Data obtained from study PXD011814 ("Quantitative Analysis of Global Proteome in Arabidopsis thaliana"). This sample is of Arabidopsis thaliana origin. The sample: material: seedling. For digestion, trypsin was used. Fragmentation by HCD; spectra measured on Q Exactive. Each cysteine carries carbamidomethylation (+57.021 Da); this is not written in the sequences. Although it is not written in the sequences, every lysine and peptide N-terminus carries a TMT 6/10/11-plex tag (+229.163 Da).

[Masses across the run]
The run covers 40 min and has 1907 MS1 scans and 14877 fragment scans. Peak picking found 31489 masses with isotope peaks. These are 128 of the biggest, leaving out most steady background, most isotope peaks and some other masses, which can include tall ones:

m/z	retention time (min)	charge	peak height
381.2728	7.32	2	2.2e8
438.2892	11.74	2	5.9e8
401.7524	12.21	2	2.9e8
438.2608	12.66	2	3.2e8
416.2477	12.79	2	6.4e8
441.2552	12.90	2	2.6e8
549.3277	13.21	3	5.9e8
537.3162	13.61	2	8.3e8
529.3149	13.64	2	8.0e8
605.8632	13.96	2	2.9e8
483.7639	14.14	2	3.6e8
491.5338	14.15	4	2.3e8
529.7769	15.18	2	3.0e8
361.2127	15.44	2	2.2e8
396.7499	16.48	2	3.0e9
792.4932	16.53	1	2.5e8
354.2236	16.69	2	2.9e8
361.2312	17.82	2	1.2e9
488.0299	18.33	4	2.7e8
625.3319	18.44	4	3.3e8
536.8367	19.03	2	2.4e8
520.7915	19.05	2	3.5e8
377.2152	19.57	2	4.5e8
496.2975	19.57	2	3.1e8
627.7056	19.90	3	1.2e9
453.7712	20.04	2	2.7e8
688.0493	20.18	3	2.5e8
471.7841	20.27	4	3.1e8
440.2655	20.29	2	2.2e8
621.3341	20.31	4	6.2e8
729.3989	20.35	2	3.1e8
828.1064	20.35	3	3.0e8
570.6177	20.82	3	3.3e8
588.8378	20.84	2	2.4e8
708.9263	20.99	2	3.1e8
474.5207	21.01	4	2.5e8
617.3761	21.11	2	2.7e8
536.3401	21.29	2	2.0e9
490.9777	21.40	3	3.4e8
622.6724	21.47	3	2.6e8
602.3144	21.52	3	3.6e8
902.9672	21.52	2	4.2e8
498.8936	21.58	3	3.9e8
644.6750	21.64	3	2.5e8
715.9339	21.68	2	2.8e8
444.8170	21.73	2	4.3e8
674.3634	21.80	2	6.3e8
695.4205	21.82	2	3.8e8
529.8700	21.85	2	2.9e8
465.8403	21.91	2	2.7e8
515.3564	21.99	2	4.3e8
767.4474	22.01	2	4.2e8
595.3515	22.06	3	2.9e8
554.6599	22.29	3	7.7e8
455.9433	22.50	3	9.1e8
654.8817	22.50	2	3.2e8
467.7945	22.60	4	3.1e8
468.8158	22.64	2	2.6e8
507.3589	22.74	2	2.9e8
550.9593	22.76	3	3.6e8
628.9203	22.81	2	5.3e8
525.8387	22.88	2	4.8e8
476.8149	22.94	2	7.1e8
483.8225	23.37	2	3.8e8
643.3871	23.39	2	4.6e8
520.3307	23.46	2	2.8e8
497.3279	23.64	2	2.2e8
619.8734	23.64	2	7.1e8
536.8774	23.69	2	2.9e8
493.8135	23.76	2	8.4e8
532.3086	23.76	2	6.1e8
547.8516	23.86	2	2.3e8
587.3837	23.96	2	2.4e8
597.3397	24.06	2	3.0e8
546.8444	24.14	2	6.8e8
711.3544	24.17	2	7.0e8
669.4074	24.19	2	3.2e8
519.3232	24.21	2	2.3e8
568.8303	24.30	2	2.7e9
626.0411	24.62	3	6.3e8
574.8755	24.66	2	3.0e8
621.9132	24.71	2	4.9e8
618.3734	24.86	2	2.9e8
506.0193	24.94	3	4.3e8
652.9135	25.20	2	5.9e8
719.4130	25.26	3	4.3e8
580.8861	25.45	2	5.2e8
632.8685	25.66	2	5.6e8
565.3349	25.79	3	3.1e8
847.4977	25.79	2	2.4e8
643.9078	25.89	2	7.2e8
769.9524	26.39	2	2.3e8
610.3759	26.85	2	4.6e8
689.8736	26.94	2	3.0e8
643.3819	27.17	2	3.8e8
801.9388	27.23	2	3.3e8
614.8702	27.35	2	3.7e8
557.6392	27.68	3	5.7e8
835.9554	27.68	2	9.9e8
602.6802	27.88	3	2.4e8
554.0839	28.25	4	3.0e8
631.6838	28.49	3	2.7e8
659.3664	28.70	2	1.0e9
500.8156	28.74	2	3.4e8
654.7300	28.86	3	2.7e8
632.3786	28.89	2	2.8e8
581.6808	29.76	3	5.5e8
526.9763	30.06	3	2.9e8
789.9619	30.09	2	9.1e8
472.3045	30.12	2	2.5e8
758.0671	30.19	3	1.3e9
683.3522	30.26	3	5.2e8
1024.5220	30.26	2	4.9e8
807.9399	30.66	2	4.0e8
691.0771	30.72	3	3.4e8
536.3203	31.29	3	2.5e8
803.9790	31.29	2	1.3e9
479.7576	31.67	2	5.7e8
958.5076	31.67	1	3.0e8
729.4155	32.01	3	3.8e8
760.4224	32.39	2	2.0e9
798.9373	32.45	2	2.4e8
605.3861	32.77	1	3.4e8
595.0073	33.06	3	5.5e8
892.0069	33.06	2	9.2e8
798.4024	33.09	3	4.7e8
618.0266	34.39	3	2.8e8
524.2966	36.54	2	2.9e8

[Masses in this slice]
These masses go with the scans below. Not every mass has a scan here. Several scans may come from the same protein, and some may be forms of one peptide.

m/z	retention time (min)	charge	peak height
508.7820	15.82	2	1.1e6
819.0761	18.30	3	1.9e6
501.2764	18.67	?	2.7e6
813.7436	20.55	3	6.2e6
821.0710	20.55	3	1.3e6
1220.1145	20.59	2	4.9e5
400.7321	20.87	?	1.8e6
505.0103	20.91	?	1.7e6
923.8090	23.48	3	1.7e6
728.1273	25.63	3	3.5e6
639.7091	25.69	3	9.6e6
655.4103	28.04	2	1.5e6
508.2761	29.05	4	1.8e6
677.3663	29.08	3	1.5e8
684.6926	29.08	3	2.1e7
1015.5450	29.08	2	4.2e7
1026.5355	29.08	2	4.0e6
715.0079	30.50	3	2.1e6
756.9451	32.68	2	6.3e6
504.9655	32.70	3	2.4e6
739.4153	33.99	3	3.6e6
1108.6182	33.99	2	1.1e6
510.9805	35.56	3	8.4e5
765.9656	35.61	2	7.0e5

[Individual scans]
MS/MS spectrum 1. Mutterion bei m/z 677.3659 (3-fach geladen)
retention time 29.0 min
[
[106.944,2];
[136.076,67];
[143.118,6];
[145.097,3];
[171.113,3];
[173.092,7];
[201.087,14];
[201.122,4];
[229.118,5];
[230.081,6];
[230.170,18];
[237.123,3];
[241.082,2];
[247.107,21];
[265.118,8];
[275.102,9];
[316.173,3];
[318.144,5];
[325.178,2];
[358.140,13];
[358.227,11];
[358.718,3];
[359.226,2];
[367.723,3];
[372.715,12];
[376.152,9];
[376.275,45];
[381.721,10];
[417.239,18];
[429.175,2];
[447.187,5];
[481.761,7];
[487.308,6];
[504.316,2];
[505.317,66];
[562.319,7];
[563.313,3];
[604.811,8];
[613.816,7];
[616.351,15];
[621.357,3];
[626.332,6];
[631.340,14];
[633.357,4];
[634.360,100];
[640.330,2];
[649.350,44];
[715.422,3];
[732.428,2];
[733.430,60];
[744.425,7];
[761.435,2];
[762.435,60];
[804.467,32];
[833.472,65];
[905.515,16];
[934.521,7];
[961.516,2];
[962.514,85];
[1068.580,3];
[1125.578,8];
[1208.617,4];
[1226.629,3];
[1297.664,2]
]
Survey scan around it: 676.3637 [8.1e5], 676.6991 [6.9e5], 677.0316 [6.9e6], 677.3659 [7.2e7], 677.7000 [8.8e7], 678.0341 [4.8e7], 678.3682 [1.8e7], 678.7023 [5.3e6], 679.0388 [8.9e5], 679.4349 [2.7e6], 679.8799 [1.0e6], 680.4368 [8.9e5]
What each peak is: {"y1+": 376.275, "y2+": 505.317, "y3+": 634.360, "y4+": 733.430, "y5+": 804.467, "y6+": 905.515, "y7+": 1068.580, "b1+": 358.227, "b3+": 562.319, "b4+": 649.350, "b5+": 762.435, "b6+": 833.472, "b7+": 962.514, "b8+": 1125.578, "b9+": 1226.629, "b10+": 1297.664, "y2-H2O+": 487.308, "y3-H2O+": 616.351, "y4-H2O+": 715.422, "b4-H2O+": 631.340, "b5-H2O+": 744.425, "b9-H2O+": 1208.617, "a4+": 621.357, "a7+": 934.521, "int(AV-CO)": 143.118, "int(TA-CO)": 145.097, "int(AV)": 171.113, "int(TA)": 173.092, "int(AE)": 201.087, "int(SL)": 201.122, "int(VE)": 229.118, "int(YT-CO)": 237.123, "int(YT-H2O)": 247.107, "int(YT)": 265.118, "Imm-Y": 136.076, "cleaved tag": 230.170}
Proposed peptide: QFGSLAEYTAVEEK 99%
Protein: NADPH-dependent alkenal/one oxidoreductase, chloroplastic (AOR, Q9ZUC1)

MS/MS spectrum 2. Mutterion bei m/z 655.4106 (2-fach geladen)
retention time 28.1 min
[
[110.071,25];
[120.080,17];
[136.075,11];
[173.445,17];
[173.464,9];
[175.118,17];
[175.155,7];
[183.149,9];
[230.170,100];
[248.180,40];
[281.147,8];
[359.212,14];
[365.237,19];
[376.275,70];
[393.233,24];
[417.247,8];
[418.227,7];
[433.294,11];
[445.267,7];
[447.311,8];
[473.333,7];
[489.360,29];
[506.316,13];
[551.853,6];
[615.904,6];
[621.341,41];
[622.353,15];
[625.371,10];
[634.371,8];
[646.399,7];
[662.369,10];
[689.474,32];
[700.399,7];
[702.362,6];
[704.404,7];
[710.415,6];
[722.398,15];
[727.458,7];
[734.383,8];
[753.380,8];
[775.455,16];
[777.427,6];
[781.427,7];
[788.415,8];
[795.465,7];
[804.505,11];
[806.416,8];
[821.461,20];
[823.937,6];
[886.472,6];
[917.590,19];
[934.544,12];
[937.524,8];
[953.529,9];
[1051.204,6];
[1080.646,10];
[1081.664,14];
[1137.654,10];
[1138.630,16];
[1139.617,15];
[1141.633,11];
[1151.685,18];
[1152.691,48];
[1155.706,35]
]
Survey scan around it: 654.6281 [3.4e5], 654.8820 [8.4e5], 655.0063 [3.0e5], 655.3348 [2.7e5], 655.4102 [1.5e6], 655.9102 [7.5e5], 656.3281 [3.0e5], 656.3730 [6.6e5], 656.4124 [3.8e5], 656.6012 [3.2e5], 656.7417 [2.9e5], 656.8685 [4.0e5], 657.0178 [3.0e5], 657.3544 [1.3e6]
What each peak is: {"y1+": 376.275, "y2+": 489.360, "y4+": 689.474, "y5+": 804.505, "y6+": 917.590, "b1+": 393.233, "b2+": 506.316, "b3+": 621.341, "b4+": 722.398, "b5+": 821.461, "b6+": 934.544, "a1+": 365.237, "precursor-H2O++": 646.399, "Imm-Y": 136.075, "cleaved tag": 230.170}
Proposed peptide: YLDTVLK 99%
Protein: Actin-related protein 2 (ARP2, Q9LSD6)

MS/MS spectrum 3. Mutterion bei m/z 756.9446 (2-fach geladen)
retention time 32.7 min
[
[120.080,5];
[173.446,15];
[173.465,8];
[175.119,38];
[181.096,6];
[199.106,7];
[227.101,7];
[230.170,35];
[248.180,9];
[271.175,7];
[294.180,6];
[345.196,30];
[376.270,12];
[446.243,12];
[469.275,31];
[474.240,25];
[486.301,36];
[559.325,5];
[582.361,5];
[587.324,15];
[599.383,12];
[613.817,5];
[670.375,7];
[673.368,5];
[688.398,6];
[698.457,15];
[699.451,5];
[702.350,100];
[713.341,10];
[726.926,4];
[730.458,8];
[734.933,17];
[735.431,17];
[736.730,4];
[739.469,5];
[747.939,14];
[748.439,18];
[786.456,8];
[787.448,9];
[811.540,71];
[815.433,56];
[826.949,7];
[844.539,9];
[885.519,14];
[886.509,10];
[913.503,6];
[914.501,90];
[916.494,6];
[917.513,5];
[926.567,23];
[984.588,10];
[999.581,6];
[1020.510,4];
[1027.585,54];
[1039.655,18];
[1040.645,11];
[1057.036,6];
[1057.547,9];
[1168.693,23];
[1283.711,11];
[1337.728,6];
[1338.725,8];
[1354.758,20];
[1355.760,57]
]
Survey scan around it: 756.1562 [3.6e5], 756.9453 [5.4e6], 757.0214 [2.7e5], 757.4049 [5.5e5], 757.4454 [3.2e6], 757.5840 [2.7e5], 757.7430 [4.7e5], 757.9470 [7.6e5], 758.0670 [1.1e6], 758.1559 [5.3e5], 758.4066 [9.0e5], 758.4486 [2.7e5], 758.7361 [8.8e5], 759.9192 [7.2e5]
What each peak is: {"y1+": 175.119, "y4+": 486.301, "y5+": 599.383, "y6+": 698.457, "y7+": 811.540, "y8+": 926.567, "y9+": 1039.655, "y10+": 1168.693, "b1+": 345.196, "b2+": 474.240, "b3+": 587.324, "b4+": 702.350, "b5+": 815.433, "b6+": 914.501, "b7+": 1027.585, "y2-NH3+": 271.175, "y4-NH3+": 469.275, "y5-NH3+": 582.361, "a2+": 446.243, "a3+": 559.325, "a6+": 886.509, "precursor-H2O++": 747.939, "int(PT-H2O)": 181.096, "int(PT)": 199.106, "cleaved tag": 230.170, "precursor-H2O++ iso1": 748.439}
Proposed peptide: DELDIVIPTIR 99%
Protein: UDP-arabinopyranose mutase 1 (RGP1, Q9SRT9) (or a close relative)

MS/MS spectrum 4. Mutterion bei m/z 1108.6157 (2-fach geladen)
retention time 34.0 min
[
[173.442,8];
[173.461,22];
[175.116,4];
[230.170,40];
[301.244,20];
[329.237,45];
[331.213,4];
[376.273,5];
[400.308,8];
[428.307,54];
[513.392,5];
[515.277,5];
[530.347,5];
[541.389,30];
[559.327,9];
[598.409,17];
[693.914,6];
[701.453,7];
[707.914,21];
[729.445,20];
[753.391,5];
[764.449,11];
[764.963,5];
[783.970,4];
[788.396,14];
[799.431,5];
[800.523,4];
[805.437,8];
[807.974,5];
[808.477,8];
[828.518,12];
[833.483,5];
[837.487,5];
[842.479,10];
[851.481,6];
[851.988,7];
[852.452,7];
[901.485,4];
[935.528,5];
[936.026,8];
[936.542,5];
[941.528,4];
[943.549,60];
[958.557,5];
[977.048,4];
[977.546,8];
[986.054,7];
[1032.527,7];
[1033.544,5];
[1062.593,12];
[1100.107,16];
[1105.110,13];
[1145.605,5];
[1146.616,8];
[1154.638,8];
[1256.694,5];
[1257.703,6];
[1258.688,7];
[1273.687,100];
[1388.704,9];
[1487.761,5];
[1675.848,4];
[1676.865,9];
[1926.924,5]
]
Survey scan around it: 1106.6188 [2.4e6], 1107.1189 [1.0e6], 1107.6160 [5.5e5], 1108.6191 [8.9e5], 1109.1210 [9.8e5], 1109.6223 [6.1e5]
What each peak is: {"y1+": 175.116, "y7+": 753.391, "y8+": 852.452, "y10+": 1062.593, "y12+": 1273.687, "y13+": 1388.704, "y14+": 1487.761, "y16+": 1675.848, "b1+": 329.237, "b2+": 428.307, "b3+": 541.389, "b4+": 598.409, "b5+": 729.445, "b6+": 828.518, "b7+": 943.549, "b9+": 1154.638, "a1+": 301.244, "a2+": 400.308, "a3+": 513.392, "a5+": 701.453, "a6+": 800.523, "precursor-NH3++": 1100.107, "cleaved tag": 230.170}
Proposed peptide: VVIGMVDPNPIVFSSGISR 99%
Protein: Riboflavin biosynthesis protein PYRD, chloroplastic (PYRD, Q8GWP5)

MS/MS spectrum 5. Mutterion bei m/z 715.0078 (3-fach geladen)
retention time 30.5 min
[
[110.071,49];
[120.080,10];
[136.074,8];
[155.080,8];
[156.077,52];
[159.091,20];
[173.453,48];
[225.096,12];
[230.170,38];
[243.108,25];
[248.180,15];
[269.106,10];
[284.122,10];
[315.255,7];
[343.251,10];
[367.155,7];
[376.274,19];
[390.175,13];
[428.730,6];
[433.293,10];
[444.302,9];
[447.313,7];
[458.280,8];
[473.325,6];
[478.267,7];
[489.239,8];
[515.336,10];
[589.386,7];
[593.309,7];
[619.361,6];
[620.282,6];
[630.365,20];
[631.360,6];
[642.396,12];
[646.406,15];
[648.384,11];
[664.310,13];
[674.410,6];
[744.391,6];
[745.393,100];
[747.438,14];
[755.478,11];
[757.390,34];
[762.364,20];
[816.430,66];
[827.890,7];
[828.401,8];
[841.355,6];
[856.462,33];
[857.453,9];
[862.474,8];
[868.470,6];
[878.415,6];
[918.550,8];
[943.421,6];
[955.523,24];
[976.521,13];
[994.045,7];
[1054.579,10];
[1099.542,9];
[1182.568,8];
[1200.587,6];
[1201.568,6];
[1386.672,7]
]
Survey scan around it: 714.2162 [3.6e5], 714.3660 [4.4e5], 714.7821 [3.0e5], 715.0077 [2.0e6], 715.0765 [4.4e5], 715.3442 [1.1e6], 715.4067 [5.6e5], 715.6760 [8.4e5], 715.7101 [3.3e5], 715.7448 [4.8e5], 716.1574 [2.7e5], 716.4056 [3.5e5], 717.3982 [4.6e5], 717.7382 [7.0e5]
What each peak is: {"y1+": 156.077, "y2+": 243.108, "y3+": 390.175, "y4+": 489.239, "y5+": 620.282, "y7+": 943.421, "b1+": 343.251, "b2+": 444.302, "b3+": 515.336, "b4+": 630.365, "b5+": 745.393, "b6+": 816.430, "b9+": 1099.542, "b10+": 1200.587, "b11+": 1386.672, "b12++": 762.364, "b13++": 827.890, "y2-H2O+": 225.096, "y15-H2O++": 841.355, "b10-H2O+": 1182.568, "a1+": 315.255, "int(PG)": 155.080, "int(HM)": 269.106, "int(DAP)": 284.122, "Imm-H": 110.071, "Imm-F": 120.080, "Imm-W": 159.091, "cleaved tag": 230.170}
Proposed peptide: ITADDAPGETWHMVFSH 99%
Protein: Ferredoxin--NADP reductase, leaf isozyme 2, chloroplastic (LFNR2, Q8W493)

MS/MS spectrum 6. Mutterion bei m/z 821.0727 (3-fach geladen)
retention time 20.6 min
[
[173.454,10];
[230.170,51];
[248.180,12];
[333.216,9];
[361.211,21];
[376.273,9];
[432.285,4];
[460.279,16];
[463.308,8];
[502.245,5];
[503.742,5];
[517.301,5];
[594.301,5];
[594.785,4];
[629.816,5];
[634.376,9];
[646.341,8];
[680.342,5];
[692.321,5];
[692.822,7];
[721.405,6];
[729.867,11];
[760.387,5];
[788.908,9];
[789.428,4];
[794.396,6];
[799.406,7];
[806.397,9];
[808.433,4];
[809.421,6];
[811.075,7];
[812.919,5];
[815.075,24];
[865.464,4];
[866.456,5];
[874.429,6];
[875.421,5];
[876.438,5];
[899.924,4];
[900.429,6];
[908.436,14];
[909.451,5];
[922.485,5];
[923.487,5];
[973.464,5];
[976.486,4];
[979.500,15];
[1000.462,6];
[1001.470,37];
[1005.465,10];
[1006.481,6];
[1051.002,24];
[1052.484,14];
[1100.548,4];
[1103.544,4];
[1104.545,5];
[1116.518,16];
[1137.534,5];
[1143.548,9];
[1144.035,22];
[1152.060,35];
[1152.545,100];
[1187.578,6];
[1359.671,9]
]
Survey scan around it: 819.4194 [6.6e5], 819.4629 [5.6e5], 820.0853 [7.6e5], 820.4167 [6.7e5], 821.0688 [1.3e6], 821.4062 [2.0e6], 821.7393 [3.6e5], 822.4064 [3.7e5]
What each peak is: nothing assigned
Proposed peptide: unassigned

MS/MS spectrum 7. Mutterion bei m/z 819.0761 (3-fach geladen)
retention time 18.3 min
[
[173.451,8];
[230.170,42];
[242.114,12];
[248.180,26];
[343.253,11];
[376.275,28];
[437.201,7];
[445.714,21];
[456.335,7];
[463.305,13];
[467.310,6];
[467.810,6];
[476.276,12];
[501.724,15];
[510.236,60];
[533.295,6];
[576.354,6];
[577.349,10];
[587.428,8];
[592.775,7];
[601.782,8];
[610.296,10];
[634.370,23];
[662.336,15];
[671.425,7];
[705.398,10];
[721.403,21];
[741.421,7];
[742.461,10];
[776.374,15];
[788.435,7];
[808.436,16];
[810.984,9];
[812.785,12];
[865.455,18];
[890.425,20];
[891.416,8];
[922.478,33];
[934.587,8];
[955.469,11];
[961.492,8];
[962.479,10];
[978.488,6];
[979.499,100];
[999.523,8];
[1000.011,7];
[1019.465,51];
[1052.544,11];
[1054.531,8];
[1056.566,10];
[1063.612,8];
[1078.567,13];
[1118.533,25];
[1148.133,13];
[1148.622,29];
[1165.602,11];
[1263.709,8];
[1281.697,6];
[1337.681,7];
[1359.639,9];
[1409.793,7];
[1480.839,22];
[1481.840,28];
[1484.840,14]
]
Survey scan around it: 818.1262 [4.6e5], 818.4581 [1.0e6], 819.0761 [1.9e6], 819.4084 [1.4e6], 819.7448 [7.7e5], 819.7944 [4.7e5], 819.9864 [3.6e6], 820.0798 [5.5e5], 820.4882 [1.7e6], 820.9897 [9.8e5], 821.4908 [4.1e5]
What each peak is: {"y1+": 376.275, "y2+": 463.305, "y3+": 577.349, "y4+": 634.370, "y5+": 721.403, "y6+": 808.436, "y7+": 865.455, "y8+": 922.478, "y9+": 979.499, "y10+": 1078.567, "y11+": 1165.602, "y13+": 1337.681, "b2+": 476.276, "b3+": 533.295, "b4+": 662.336, "b5+": 776.374, "b6+": 890.425, "b7+": 1019.465, "b8+": 1118.533, "y9-H2O+": 961.492, "y9-NH3+": 962.479, "b7-CH4SO+": 955.469, "b8-CH4SO+": 1054.531, "b11-H2O+": 1359.639, "cleaved tag": 230.170}
Proposed peptide: M(ox)VGENNEVTASVGGGSSGNSK 99%
Protein: Chaperone protein ClpC2, chloroplastic (CLPC2, Q9SXJ7)
Probable co-eluting peptide: KAFEEAEK/2 at m/z 819.99, with y3+ 576.354, y4+ 705.398, y7+ 1052.544, b5+ 1063.612

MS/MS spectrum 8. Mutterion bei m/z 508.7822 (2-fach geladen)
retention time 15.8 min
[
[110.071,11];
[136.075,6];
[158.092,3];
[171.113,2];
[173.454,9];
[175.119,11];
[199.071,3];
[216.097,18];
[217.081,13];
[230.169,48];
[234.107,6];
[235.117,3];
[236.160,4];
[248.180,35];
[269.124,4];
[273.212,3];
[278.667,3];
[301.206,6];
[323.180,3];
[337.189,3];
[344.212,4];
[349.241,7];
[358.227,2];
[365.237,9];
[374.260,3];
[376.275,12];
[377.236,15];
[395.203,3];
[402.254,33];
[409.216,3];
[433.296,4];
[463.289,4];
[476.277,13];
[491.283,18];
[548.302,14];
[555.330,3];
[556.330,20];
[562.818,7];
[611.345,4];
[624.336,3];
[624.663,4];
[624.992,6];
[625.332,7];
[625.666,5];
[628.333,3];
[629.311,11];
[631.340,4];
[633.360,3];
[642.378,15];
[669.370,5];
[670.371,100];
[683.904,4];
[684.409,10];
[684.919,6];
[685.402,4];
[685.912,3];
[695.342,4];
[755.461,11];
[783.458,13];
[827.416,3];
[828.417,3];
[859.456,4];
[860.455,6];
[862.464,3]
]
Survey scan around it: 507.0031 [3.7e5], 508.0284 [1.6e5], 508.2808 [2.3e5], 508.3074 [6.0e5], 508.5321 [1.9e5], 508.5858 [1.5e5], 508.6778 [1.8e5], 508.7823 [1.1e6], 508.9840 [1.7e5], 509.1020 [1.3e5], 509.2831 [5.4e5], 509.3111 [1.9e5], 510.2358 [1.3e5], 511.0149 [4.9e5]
What each peak is: nothing assigned
Proposed peptide: not identified

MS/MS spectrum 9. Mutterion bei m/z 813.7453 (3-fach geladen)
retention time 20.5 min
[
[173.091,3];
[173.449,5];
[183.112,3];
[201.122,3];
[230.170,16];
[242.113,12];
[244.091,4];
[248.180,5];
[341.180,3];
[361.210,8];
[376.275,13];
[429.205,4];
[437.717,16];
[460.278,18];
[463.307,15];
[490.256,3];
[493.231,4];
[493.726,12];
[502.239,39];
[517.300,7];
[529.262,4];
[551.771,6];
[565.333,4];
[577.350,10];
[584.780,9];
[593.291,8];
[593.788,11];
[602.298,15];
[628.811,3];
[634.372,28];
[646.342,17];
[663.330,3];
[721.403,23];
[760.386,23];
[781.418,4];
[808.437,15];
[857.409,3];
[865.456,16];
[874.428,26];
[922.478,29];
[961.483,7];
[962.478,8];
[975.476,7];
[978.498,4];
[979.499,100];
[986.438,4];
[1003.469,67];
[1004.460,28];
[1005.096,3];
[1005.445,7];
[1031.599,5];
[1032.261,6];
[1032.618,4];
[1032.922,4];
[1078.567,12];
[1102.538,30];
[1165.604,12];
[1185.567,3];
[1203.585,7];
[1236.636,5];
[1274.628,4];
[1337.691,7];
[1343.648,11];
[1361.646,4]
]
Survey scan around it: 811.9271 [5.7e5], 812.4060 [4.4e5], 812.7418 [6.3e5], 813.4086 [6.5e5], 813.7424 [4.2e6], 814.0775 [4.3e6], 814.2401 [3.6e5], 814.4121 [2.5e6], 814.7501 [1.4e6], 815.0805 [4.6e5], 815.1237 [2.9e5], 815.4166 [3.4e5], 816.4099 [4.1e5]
Compared with scan 7, this peptide measures about 15.99 Da lighter. Recurring here: scan 7's y5+, y6+, y7+, y8+, y9+, y10+, y11+ and y13+. Shifted by that mass: scan 7's b2+ to 460.278, b3+ to 517.300, b4+ to 646.342, b5+ to 760.386, b6+ to 874.428.
What each peak is: {"y1+": 376.275, "y2+": 463.307, "y3+": 577.350, "y4+": 634.372, "y5+": 721.403, "y6+": 808.437, "y7+": 865.456, "y8+": 922.478, "y9+": 979.499, "y9++": 490.256, "y10+": 1078.567, "y11+": 1165.604, "y12+": 1236.636, "y13+": 1337.691, "b1+": 361.210, "b2+": 460.278, "b3+": 517.300, "b4+": 646.342, "b5+": 760.386, "b6+": 874.428, "b7+": 1003.469, "b8+": 1102.538, "b9+": 1203.585, "b10+": 1274.628, "b11+": 1361.646, "y9-H2O+": 961.483, "y9-NH3+": 962.478, "b6-NH3+": 857.409, "b7-NH3+": 986.438, "b9-H2O+": 1185.567, "b11-H2O+": 1343.648, "a7+": 975.476, "int(TA)": 173.091, "int(VT-H2O)": 183.112, "int(VT)": 201.122, "int(EN)": 244.091, "cleaved tag": 230.170}
Proposed peptide: MVGENNEVTASVGGGSSGNSK 99%
Protein: Chaperone protein ClpC2, chloroplastic (CLPC2, Q9SXJ7)

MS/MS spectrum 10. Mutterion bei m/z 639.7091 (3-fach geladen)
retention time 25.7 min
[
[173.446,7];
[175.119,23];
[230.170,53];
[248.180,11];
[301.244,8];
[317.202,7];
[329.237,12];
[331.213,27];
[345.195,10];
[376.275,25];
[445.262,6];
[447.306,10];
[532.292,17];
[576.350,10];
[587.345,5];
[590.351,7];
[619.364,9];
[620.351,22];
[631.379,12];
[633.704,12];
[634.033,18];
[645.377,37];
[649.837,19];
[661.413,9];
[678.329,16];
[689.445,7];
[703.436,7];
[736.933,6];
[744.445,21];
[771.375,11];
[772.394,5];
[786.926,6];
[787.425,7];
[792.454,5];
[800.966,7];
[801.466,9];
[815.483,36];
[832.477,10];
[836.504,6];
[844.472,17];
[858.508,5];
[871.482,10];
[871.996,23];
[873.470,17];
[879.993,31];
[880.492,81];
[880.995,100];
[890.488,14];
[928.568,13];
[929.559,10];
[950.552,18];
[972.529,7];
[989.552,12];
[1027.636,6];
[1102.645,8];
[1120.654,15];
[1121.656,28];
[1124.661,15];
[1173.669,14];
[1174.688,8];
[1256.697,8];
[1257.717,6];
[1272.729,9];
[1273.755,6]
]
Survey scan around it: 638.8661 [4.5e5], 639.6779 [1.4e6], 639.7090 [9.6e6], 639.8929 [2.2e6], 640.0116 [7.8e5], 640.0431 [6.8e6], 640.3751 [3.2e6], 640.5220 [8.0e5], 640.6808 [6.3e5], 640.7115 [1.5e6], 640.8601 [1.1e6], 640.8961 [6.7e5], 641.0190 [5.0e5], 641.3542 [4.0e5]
What each peak is: {"y1+": 175.119, "y3+": 661.413, "y3++": 331.213, "y5+": 890.488, "y6+": 989.552, "y7+": 1102.645, "y8+": 1173.669, "y8++": 587.345, "y9+": 1272.729, "y11++": 736.933, "y12++": 800.966, "b1+": 317.202, "b2+": 445.262, "b3+": 532.292, "b4+": 645.377, "b5+": 744.445, "b6+": 815.483, "b7+": 928.568, "b8+": 1027.636, "b10+": 1256.697, "b12++": 871.996, "y5-NH3+": 873.470, "y6-NH3+": 972.529, "y12-NH3++": 792.454, "b9-NH3+": 1124.661, "precursor-H2O+++": 633.704, "precursor-NH3+++": 634.033, "cleaved tag": 230.170, "y12++ iso1": 801.466}
Proposed peptide: SQSLVALVNDKER 99%
Protein: Clathrin interactor EPSIN 2 (EPSIN2, Q67YI9)

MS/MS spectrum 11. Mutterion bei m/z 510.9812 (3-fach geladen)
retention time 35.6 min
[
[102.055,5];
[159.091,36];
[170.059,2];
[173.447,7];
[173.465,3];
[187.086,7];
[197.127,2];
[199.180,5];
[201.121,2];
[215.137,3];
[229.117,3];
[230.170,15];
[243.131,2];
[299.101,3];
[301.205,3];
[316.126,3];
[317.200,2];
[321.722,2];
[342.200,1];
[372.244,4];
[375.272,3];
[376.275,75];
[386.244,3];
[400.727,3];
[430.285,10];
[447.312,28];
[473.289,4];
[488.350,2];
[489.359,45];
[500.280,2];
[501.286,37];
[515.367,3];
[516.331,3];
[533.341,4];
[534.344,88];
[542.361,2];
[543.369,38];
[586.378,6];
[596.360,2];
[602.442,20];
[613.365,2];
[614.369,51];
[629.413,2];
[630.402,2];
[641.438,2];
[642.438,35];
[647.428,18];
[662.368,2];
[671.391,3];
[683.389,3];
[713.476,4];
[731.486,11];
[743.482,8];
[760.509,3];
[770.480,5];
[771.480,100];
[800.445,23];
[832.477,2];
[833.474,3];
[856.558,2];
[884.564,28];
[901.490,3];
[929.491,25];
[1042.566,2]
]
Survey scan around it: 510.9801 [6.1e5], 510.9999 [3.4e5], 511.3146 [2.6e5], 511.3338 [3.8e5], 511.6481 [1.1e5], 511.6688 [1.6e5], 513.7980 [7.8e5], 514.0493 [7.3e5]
What each peak is: {"y1+": 376.275, "y2+": 489.359, "y3+": 602.442, "y4+": 731.486, "b1+": 301.205, "b2+": 372.244, "b3+": 501.286, "b4+": 614.369, "b5+": 800.445, "b6+": 929.491, "b7+": 1042.566, "y4-H2O+": 713.476, "b4-H2O+": 596.360, "a3+": 473.289, "a4+": 586.378, "a6+": 901.490, "int(EL-CO)": 215.137, "int(EL)": 243.131, "int(WE)": 316.126, "Imm-E": 102.055, "Imm-W": 159.091, "cleaved tag": 230.170}
Proposed peptide: AAELWELLK 99%
Protein: Ferredoxin--NADP reductase, leaf isozyme 2, chloroplastic (LFNR2, Q8W493)

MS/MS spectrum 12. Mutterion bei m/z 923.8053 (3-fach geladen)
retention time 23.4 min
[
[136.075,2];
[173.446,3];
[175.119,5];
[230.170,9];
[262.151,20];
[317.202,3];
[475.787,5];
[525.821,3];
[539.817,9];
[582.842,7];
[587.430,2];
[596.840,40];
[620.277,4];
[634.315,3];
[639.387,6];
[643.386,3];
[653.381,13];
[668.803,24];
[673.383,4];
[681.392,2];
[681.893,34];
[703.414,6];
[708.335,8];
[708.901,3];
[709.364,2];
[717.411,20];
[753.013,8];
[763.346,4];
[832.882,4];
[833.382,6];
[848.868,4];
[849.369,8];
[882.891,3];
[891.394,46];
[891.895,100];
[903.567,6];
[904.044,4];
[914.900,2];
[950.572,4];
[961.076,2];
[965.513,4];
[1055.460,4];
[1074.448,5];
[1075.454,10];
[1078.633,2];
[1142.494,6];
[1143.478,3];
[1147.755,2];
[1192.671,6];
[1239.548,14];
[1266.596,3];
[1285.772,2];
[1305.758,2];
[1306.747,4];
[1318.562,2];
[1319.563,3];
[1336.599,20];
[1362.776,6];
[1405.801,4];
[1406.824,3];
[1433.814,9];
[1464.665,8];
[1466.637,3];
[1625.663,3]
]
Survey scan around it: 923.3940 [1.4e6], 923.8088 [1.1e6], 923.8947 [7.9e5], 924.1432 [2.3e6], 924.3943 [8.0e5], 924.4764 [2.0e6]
What each peak is: {"y1+": 175.119, "y2+": 262.151, "y6+": 634.315, "y9+": 1055.460, "y10+": 1142.494, "y11+": 1239.548, "y11++": 620.277, "y12+": 1336.599, "y12++": 668.803, "y14+": 1464.665, "b1+": 587.430, "b4+": 950.572, "b4++": 475.787, "b5+": 1078.633, "b5++": 539.817, "b6+": 1192.671, "b6++": 596.840, "b7+": 1305.758, "b7++": 653.381, "b8+": 1362.776, "b8++": 681.893, "b9+": 1433.814, "b9++": 717.411, "y12-NH3+": 1319.563, "b8-NH3++": 673.383, "b9-NH3++": 708.901, "Imm-Y": 136.075, "cleaved tag": 230.170}
Proposed peptide: KFSEQNIGAPPSYEEAVSDSR 99%
Protein: Clathrin interactor EPSIN 2 (EPSIN2, Q67YI9)

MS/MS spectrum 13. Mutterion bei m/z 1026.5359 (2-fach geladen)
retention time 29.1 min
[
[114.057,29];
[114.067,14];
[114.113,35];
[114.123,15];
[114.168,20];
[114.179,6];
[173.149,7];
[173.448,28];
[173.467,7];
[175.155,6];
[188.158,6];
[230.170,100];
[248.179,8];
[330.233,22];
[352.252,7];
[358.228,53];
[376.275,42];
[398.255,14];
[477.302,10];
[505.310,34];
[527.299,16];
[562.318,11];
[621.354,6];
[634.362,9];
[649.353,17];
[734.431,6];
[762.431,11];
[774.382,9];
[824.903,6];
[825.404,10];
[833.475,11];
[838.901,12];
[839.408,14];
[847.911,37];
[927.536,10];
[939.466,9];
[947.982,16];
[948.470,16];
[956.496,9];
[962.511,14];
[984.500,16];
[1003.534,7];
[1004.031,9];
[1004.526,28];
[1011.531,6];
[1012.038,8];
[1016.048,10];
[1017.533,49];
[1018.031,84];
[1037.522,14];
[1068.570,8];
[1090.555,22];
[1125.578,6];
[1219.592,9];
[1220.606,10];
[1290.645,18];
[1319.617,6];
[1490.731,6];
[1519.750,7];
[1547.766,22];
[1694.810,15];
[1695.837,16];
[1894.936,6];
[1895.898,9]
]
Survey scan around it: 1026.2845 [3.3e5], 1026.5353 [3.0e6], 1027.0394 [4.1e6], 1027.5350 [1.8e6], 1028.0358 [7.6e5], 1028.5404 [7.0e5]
Relative to scan 1, this peptide measures about 21.98 Da heavier. Shared peaks include scan 1's b3+, b4+, b5+, b6+, b7+, b8+, y1+ and y2+. Moved by the same mass: scan 1's y7+ to 1090.555.
What each peak is: {"y1+": 376.275, "y2+": 505.310, "y7+": 1090.555, "y8+": 1219.592, "y9+": 1290.645, "y11+": 1490.731, "y12++": 774.382, "y13++": 847.911, "b1+": 358.228, "b3+": 562.318, "b4+": 649.353, "b5+": 762.431, "b6+": 833.475, "b7+": 962.511, "b8+": 1125.578, "b12+": 1547.766, "y13-NH3++": 839.408, "a1+": 330.233, "a2+": 477.302, "a4+": 621.354, "a12+": 1519.750, "precursor-H2O++": 1017.533, "precursor-NH3++": 1018.031, "cleaved tag": 230.170}
Proposed peptide: QFGSLAEYTAVEEK plus a sodium ion in place of a proton (+21.982 Da), site not determined 90%
Protein: NADPH-dependent alkenal/one oxidoreductase, chloroplastic (AOR, Q9ZUC1)

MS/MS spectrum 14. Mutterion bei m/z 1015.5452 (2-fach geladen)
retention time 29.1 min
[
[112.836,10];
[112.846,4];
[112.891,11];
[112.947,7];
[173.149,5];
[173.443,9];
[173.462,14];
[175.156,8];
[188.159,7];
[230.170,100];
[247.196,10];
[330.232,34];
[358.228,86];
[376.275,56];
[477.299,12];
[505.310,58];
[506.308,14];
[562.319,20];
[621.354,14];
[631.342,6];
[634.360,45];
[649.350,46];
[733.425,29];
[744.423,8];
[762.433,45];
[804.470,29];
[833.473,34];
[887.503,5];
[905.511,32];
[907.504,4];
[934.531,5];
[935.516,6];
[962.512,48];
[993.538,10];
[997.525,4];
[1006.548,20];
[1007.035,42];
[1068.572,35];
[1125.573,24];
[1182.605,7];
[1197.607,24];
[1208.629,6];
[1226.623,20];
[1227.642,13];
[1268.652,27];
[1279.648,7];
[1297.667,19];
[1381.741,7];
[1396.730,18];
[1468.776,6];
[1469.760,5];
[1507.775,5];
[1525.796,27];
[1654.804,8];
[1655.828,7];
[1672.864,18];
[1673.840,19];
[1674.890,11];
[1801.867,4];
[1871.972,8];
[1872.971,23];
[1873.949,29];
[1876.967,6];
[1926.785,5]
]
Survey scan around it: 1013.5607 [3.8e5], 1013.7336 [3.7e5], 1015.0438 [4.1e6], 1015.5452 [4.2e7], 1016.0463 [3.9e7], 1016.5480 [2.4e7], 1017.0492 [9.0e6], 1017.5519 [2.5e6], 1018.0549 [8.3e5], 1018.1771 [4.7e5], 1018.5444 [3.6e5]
Same neutral mass as scan 1, at another charge and at about the same time. Shared peaks include scan 1's b10+, y1+, y2+, y3+, y4+, y5+, y6+ and y7+.
What each peak is: {"y1+": 376.275, "y2+": 505.310, "y3+": 634.360, "y4+": 733.425, "y5+": 804.470, "y6+": 905.511, "y7+": 1068.572, "y8+": 1197.607, "y9+": 1268.652, "y10+": 1381.741, "y11+": 1468.776, "y13+": 1672.864, "b1+": 358.228, "b3+": 562.319, "b4+": 649.350, "b5+": 762.433, "b6+": 833.473, "b7+": 962.512, "b8+": 1125.573, "b9+": 1226.623, "b10+": 1297.667, "b11+": 1396.730, "b13+": 1654.804, "y6-H2O+": 887.503, "y13-NH3+": 1655.828, "b4-H2O+": 631.342, "b5-H2O+": 744.423, "b9-H2O+": 1208.629, "b10-H2O+": 1279.648, "b12-H2O+": 1507.775, "a1+": 330.232, "a2+": 477.299, "a4+": 621.354, "precursor-H2O++": 1006.548, "precursor-NH3++": 1007.035, "cleaved tag": 230.170}
Proposed peptide: QFGSLAEYTAVEEK 99%
Protein: NADPH-dependent alkenal/one oxidoreductase, chloroplastic (AOR, Q9ZUC1)

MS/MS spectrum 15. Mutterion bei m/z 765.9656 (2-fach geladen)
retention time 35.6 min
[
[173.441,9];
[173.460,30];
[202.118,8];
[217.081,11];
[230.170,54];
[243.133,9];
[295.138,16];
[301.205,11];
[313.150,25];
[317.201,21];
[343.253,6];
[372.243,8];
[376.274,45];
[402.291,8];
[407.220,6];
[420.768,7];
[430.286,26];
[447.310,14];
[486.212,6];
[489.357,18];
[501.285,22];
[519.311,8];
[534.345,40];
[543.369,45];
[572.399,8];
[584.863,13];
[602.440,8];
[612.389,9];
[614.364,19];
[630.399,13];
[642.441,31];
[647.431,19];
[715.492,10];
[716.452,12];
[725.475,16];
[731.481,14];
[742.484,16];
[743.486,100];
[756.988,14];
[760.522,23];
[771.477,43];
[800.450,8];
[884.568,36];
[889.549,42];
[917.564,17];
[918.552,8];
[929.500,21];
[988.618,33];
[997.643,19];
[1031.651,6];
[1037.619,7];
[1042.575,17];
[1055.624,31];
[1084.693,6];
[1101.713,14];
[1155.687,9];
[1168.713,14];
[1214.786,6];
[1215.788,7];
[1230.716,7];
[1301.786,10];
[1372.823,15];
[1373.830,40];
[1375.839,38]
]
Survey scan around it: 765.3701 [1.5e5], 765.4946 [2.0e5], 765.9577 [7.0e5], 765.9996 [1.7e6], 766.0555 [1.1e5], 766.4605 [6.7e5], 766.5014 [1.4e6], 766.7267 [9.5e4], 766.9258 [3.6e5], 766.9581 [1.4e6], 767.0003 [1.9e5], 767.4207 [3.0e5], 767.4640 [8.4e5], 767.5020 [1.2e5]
Same neutral mass as scan 11, in a different charge state and at about the same time. Recurring here: scan 11's b4+, b5+, b6+, b7+, y1+, y2+, y3+ and y4+.
What each peak is: {"y1+": 376.274, "y2+": 489.357, "y3+": 602.440, "y4+": 731.481, "y5+": 917.564, "y8+": 1230.716, "b1+": 301.205, "b2+": 372.243, "b3+": 501.285, "b4+": 614.364, "b5+": 800.450, "b6+": 929.500, "b7+": 1042.575, "cleaved tag": 230.170}
Proposed peptide: AAELWELLK 99%
Protein: Ferredoxin--NADP reductase, leaf isozyme 2, chloroplastic (LFNR2, Q8W493)

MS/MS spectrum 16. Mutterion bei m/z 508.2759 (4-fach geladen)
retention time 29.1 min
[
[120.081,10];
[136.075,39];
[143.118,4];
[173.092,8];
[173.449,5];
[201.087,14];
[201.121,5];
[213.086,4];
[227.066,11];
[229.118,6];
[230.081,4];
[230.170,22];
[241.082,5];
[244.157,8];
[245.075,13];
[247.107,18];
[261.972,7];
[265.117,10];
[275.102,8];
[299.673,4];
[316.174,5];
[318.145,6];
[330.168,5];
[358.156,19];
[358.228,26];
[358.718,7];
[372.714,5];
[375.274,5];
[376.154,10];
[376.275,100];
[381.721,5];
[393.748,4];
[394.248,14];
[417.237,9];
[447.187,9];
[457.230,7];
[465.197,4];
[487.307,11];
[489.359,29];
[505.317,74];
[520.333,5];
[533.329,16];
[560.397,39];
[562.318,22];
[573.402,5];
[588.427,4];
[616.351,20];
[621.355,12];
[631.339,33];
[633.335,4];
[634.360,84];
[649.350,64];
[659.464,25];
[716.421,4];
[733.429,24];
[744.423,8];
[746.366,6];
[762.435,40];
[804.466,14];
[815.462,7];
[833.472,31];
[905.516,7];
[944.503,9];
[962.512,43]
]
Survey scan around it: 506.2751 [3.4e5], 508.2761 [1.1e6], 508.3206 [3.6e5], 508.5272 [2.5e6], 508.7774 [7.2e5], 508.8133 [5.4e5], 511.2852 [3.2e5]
Same neutral mass as scan 14, in a different charge state and at about the same time. Shared peaks include that scan's b6+, b7+, y1+, y2+, y3+, y4+, y5+ and y6+.
What each peak is: {"y1+": 376.275, "y2+": 505.317, "y3+": 634.360, "y4+": 733.429, "y5+": 804.466, "y6+": 905.516, "b1+": 358.228, "b3+": 562.318, "b4+": 649.350, "b5+": 762.435, "b6+": 833.472, "b7+": 962.512, "y2-H2O+": 487.307, "y2-H2O++": 244.157, "y3-H2O+": 616.351, "b4-H2O+": 631.339, "b5-H2O+": 744.423, "b6-H2O+": 815.462, "b7-H2O+": 944.503, "a4+": 621.355, "int(TA)": 173.092, "int(AE)": 201.087, "int(SL)": 201.121, "int(VE)": 229.118, "int(YT-H2O)": 247.107, "int(YT)": 265.117, "int(AEYT)": 465.197, "Imm-F": 120.081, "Imm-Y": 136.075, "cleaved tag": 230.170}
Proposed peptide: QFGSLAEYTAVEEK 99%
Protein: NADPH-dependent alkenal/one oxidoreductase, chloroplastic (AOR, Q9ZUC1)

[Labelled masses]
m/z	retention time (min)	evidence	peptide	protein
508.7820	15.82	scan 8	unlabelled	-
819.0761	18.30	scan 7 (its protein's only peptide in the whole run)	M(ox)VGENNEVTASVGGGSSGNSK	CLPC2 (rests on one peptide)
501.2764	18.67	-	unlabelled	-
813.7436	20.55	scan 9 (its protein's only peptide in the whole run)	MVGENNEVTASVGGGSSGNSK	CLPC2 (rests on one peptide)
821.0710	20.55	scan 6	unlabelled	-
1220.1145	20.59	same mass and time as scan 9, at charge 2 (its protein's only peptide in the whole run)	MVGENNEVTASVGGGSSGNSK	CLPC2 (rests on one peptide)
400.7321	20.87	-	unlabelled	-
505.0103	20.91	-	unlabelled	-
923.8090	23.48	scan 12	KFSEQNIGAPPSYEEAVSDSR	EPSIN2
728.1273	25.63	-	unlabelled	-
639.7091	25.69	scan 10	SQSLVALVNDKER	EPSIN2
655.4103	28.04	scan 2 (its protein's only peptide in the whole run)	YLDTVLK	ARP2 (rests on one peptide)
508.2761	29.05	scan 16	QFGSLAEYTAVEEK	AOR
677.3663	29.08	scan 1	QFGSLAEYTAVEEK	AOR
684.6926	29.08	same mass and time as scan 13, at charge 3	QFGSLAEYTAVEEK + a sodium ion in place of a proton (+21.982 Da) (site open)	AOR
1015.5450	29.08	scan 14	QFGSLAEYTAVEEK	AOR
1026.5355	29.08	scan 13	QFGSLAEYTAVEEK + a sodium ion in place of a proton (+21.982 Da) (site open)	AOR
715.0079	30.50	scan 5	ITADDAPGETWHMVFSH	LFNR2
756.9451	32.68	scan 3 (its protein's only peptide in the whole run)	DELDIVIPTIR	RGP1 (or a close relative) (rests on one peptide)
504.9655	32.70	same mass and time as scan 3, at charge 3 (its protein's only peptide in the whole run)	DELDIVIPTIR	RGP1 (or a close relative) (rests on one peptide)
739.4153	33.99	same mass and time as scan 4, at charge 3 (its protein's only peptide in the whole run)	VVIGMVDPNPIVFSSGISR	PYRD (rests on one peptide)
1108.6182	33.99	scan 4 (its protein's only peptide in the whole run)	VVIGMVDPNPIVFSSGISR	PYRD (rests on one peptide)
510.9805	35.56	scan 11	AAELWELLK	LFNR2
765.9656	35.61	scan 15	AAELWELLK	LFNR2

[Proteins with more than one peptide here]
- Scans 5, 11 and 15: 2 peptides of Ferredoxin--NADP reductase, leaf isozyme 2, chloroplastic (LFNR2, Q8W493). These scans cover residues 103-119 and 310-318 of its 369 residues.
- Scans 10 and 12: 2 peptides of Clathrin interactor EPSIN 2 (EPSIN2, Q67YI9). These scans cover residues 133-145 and 280-300 of its 895 residues.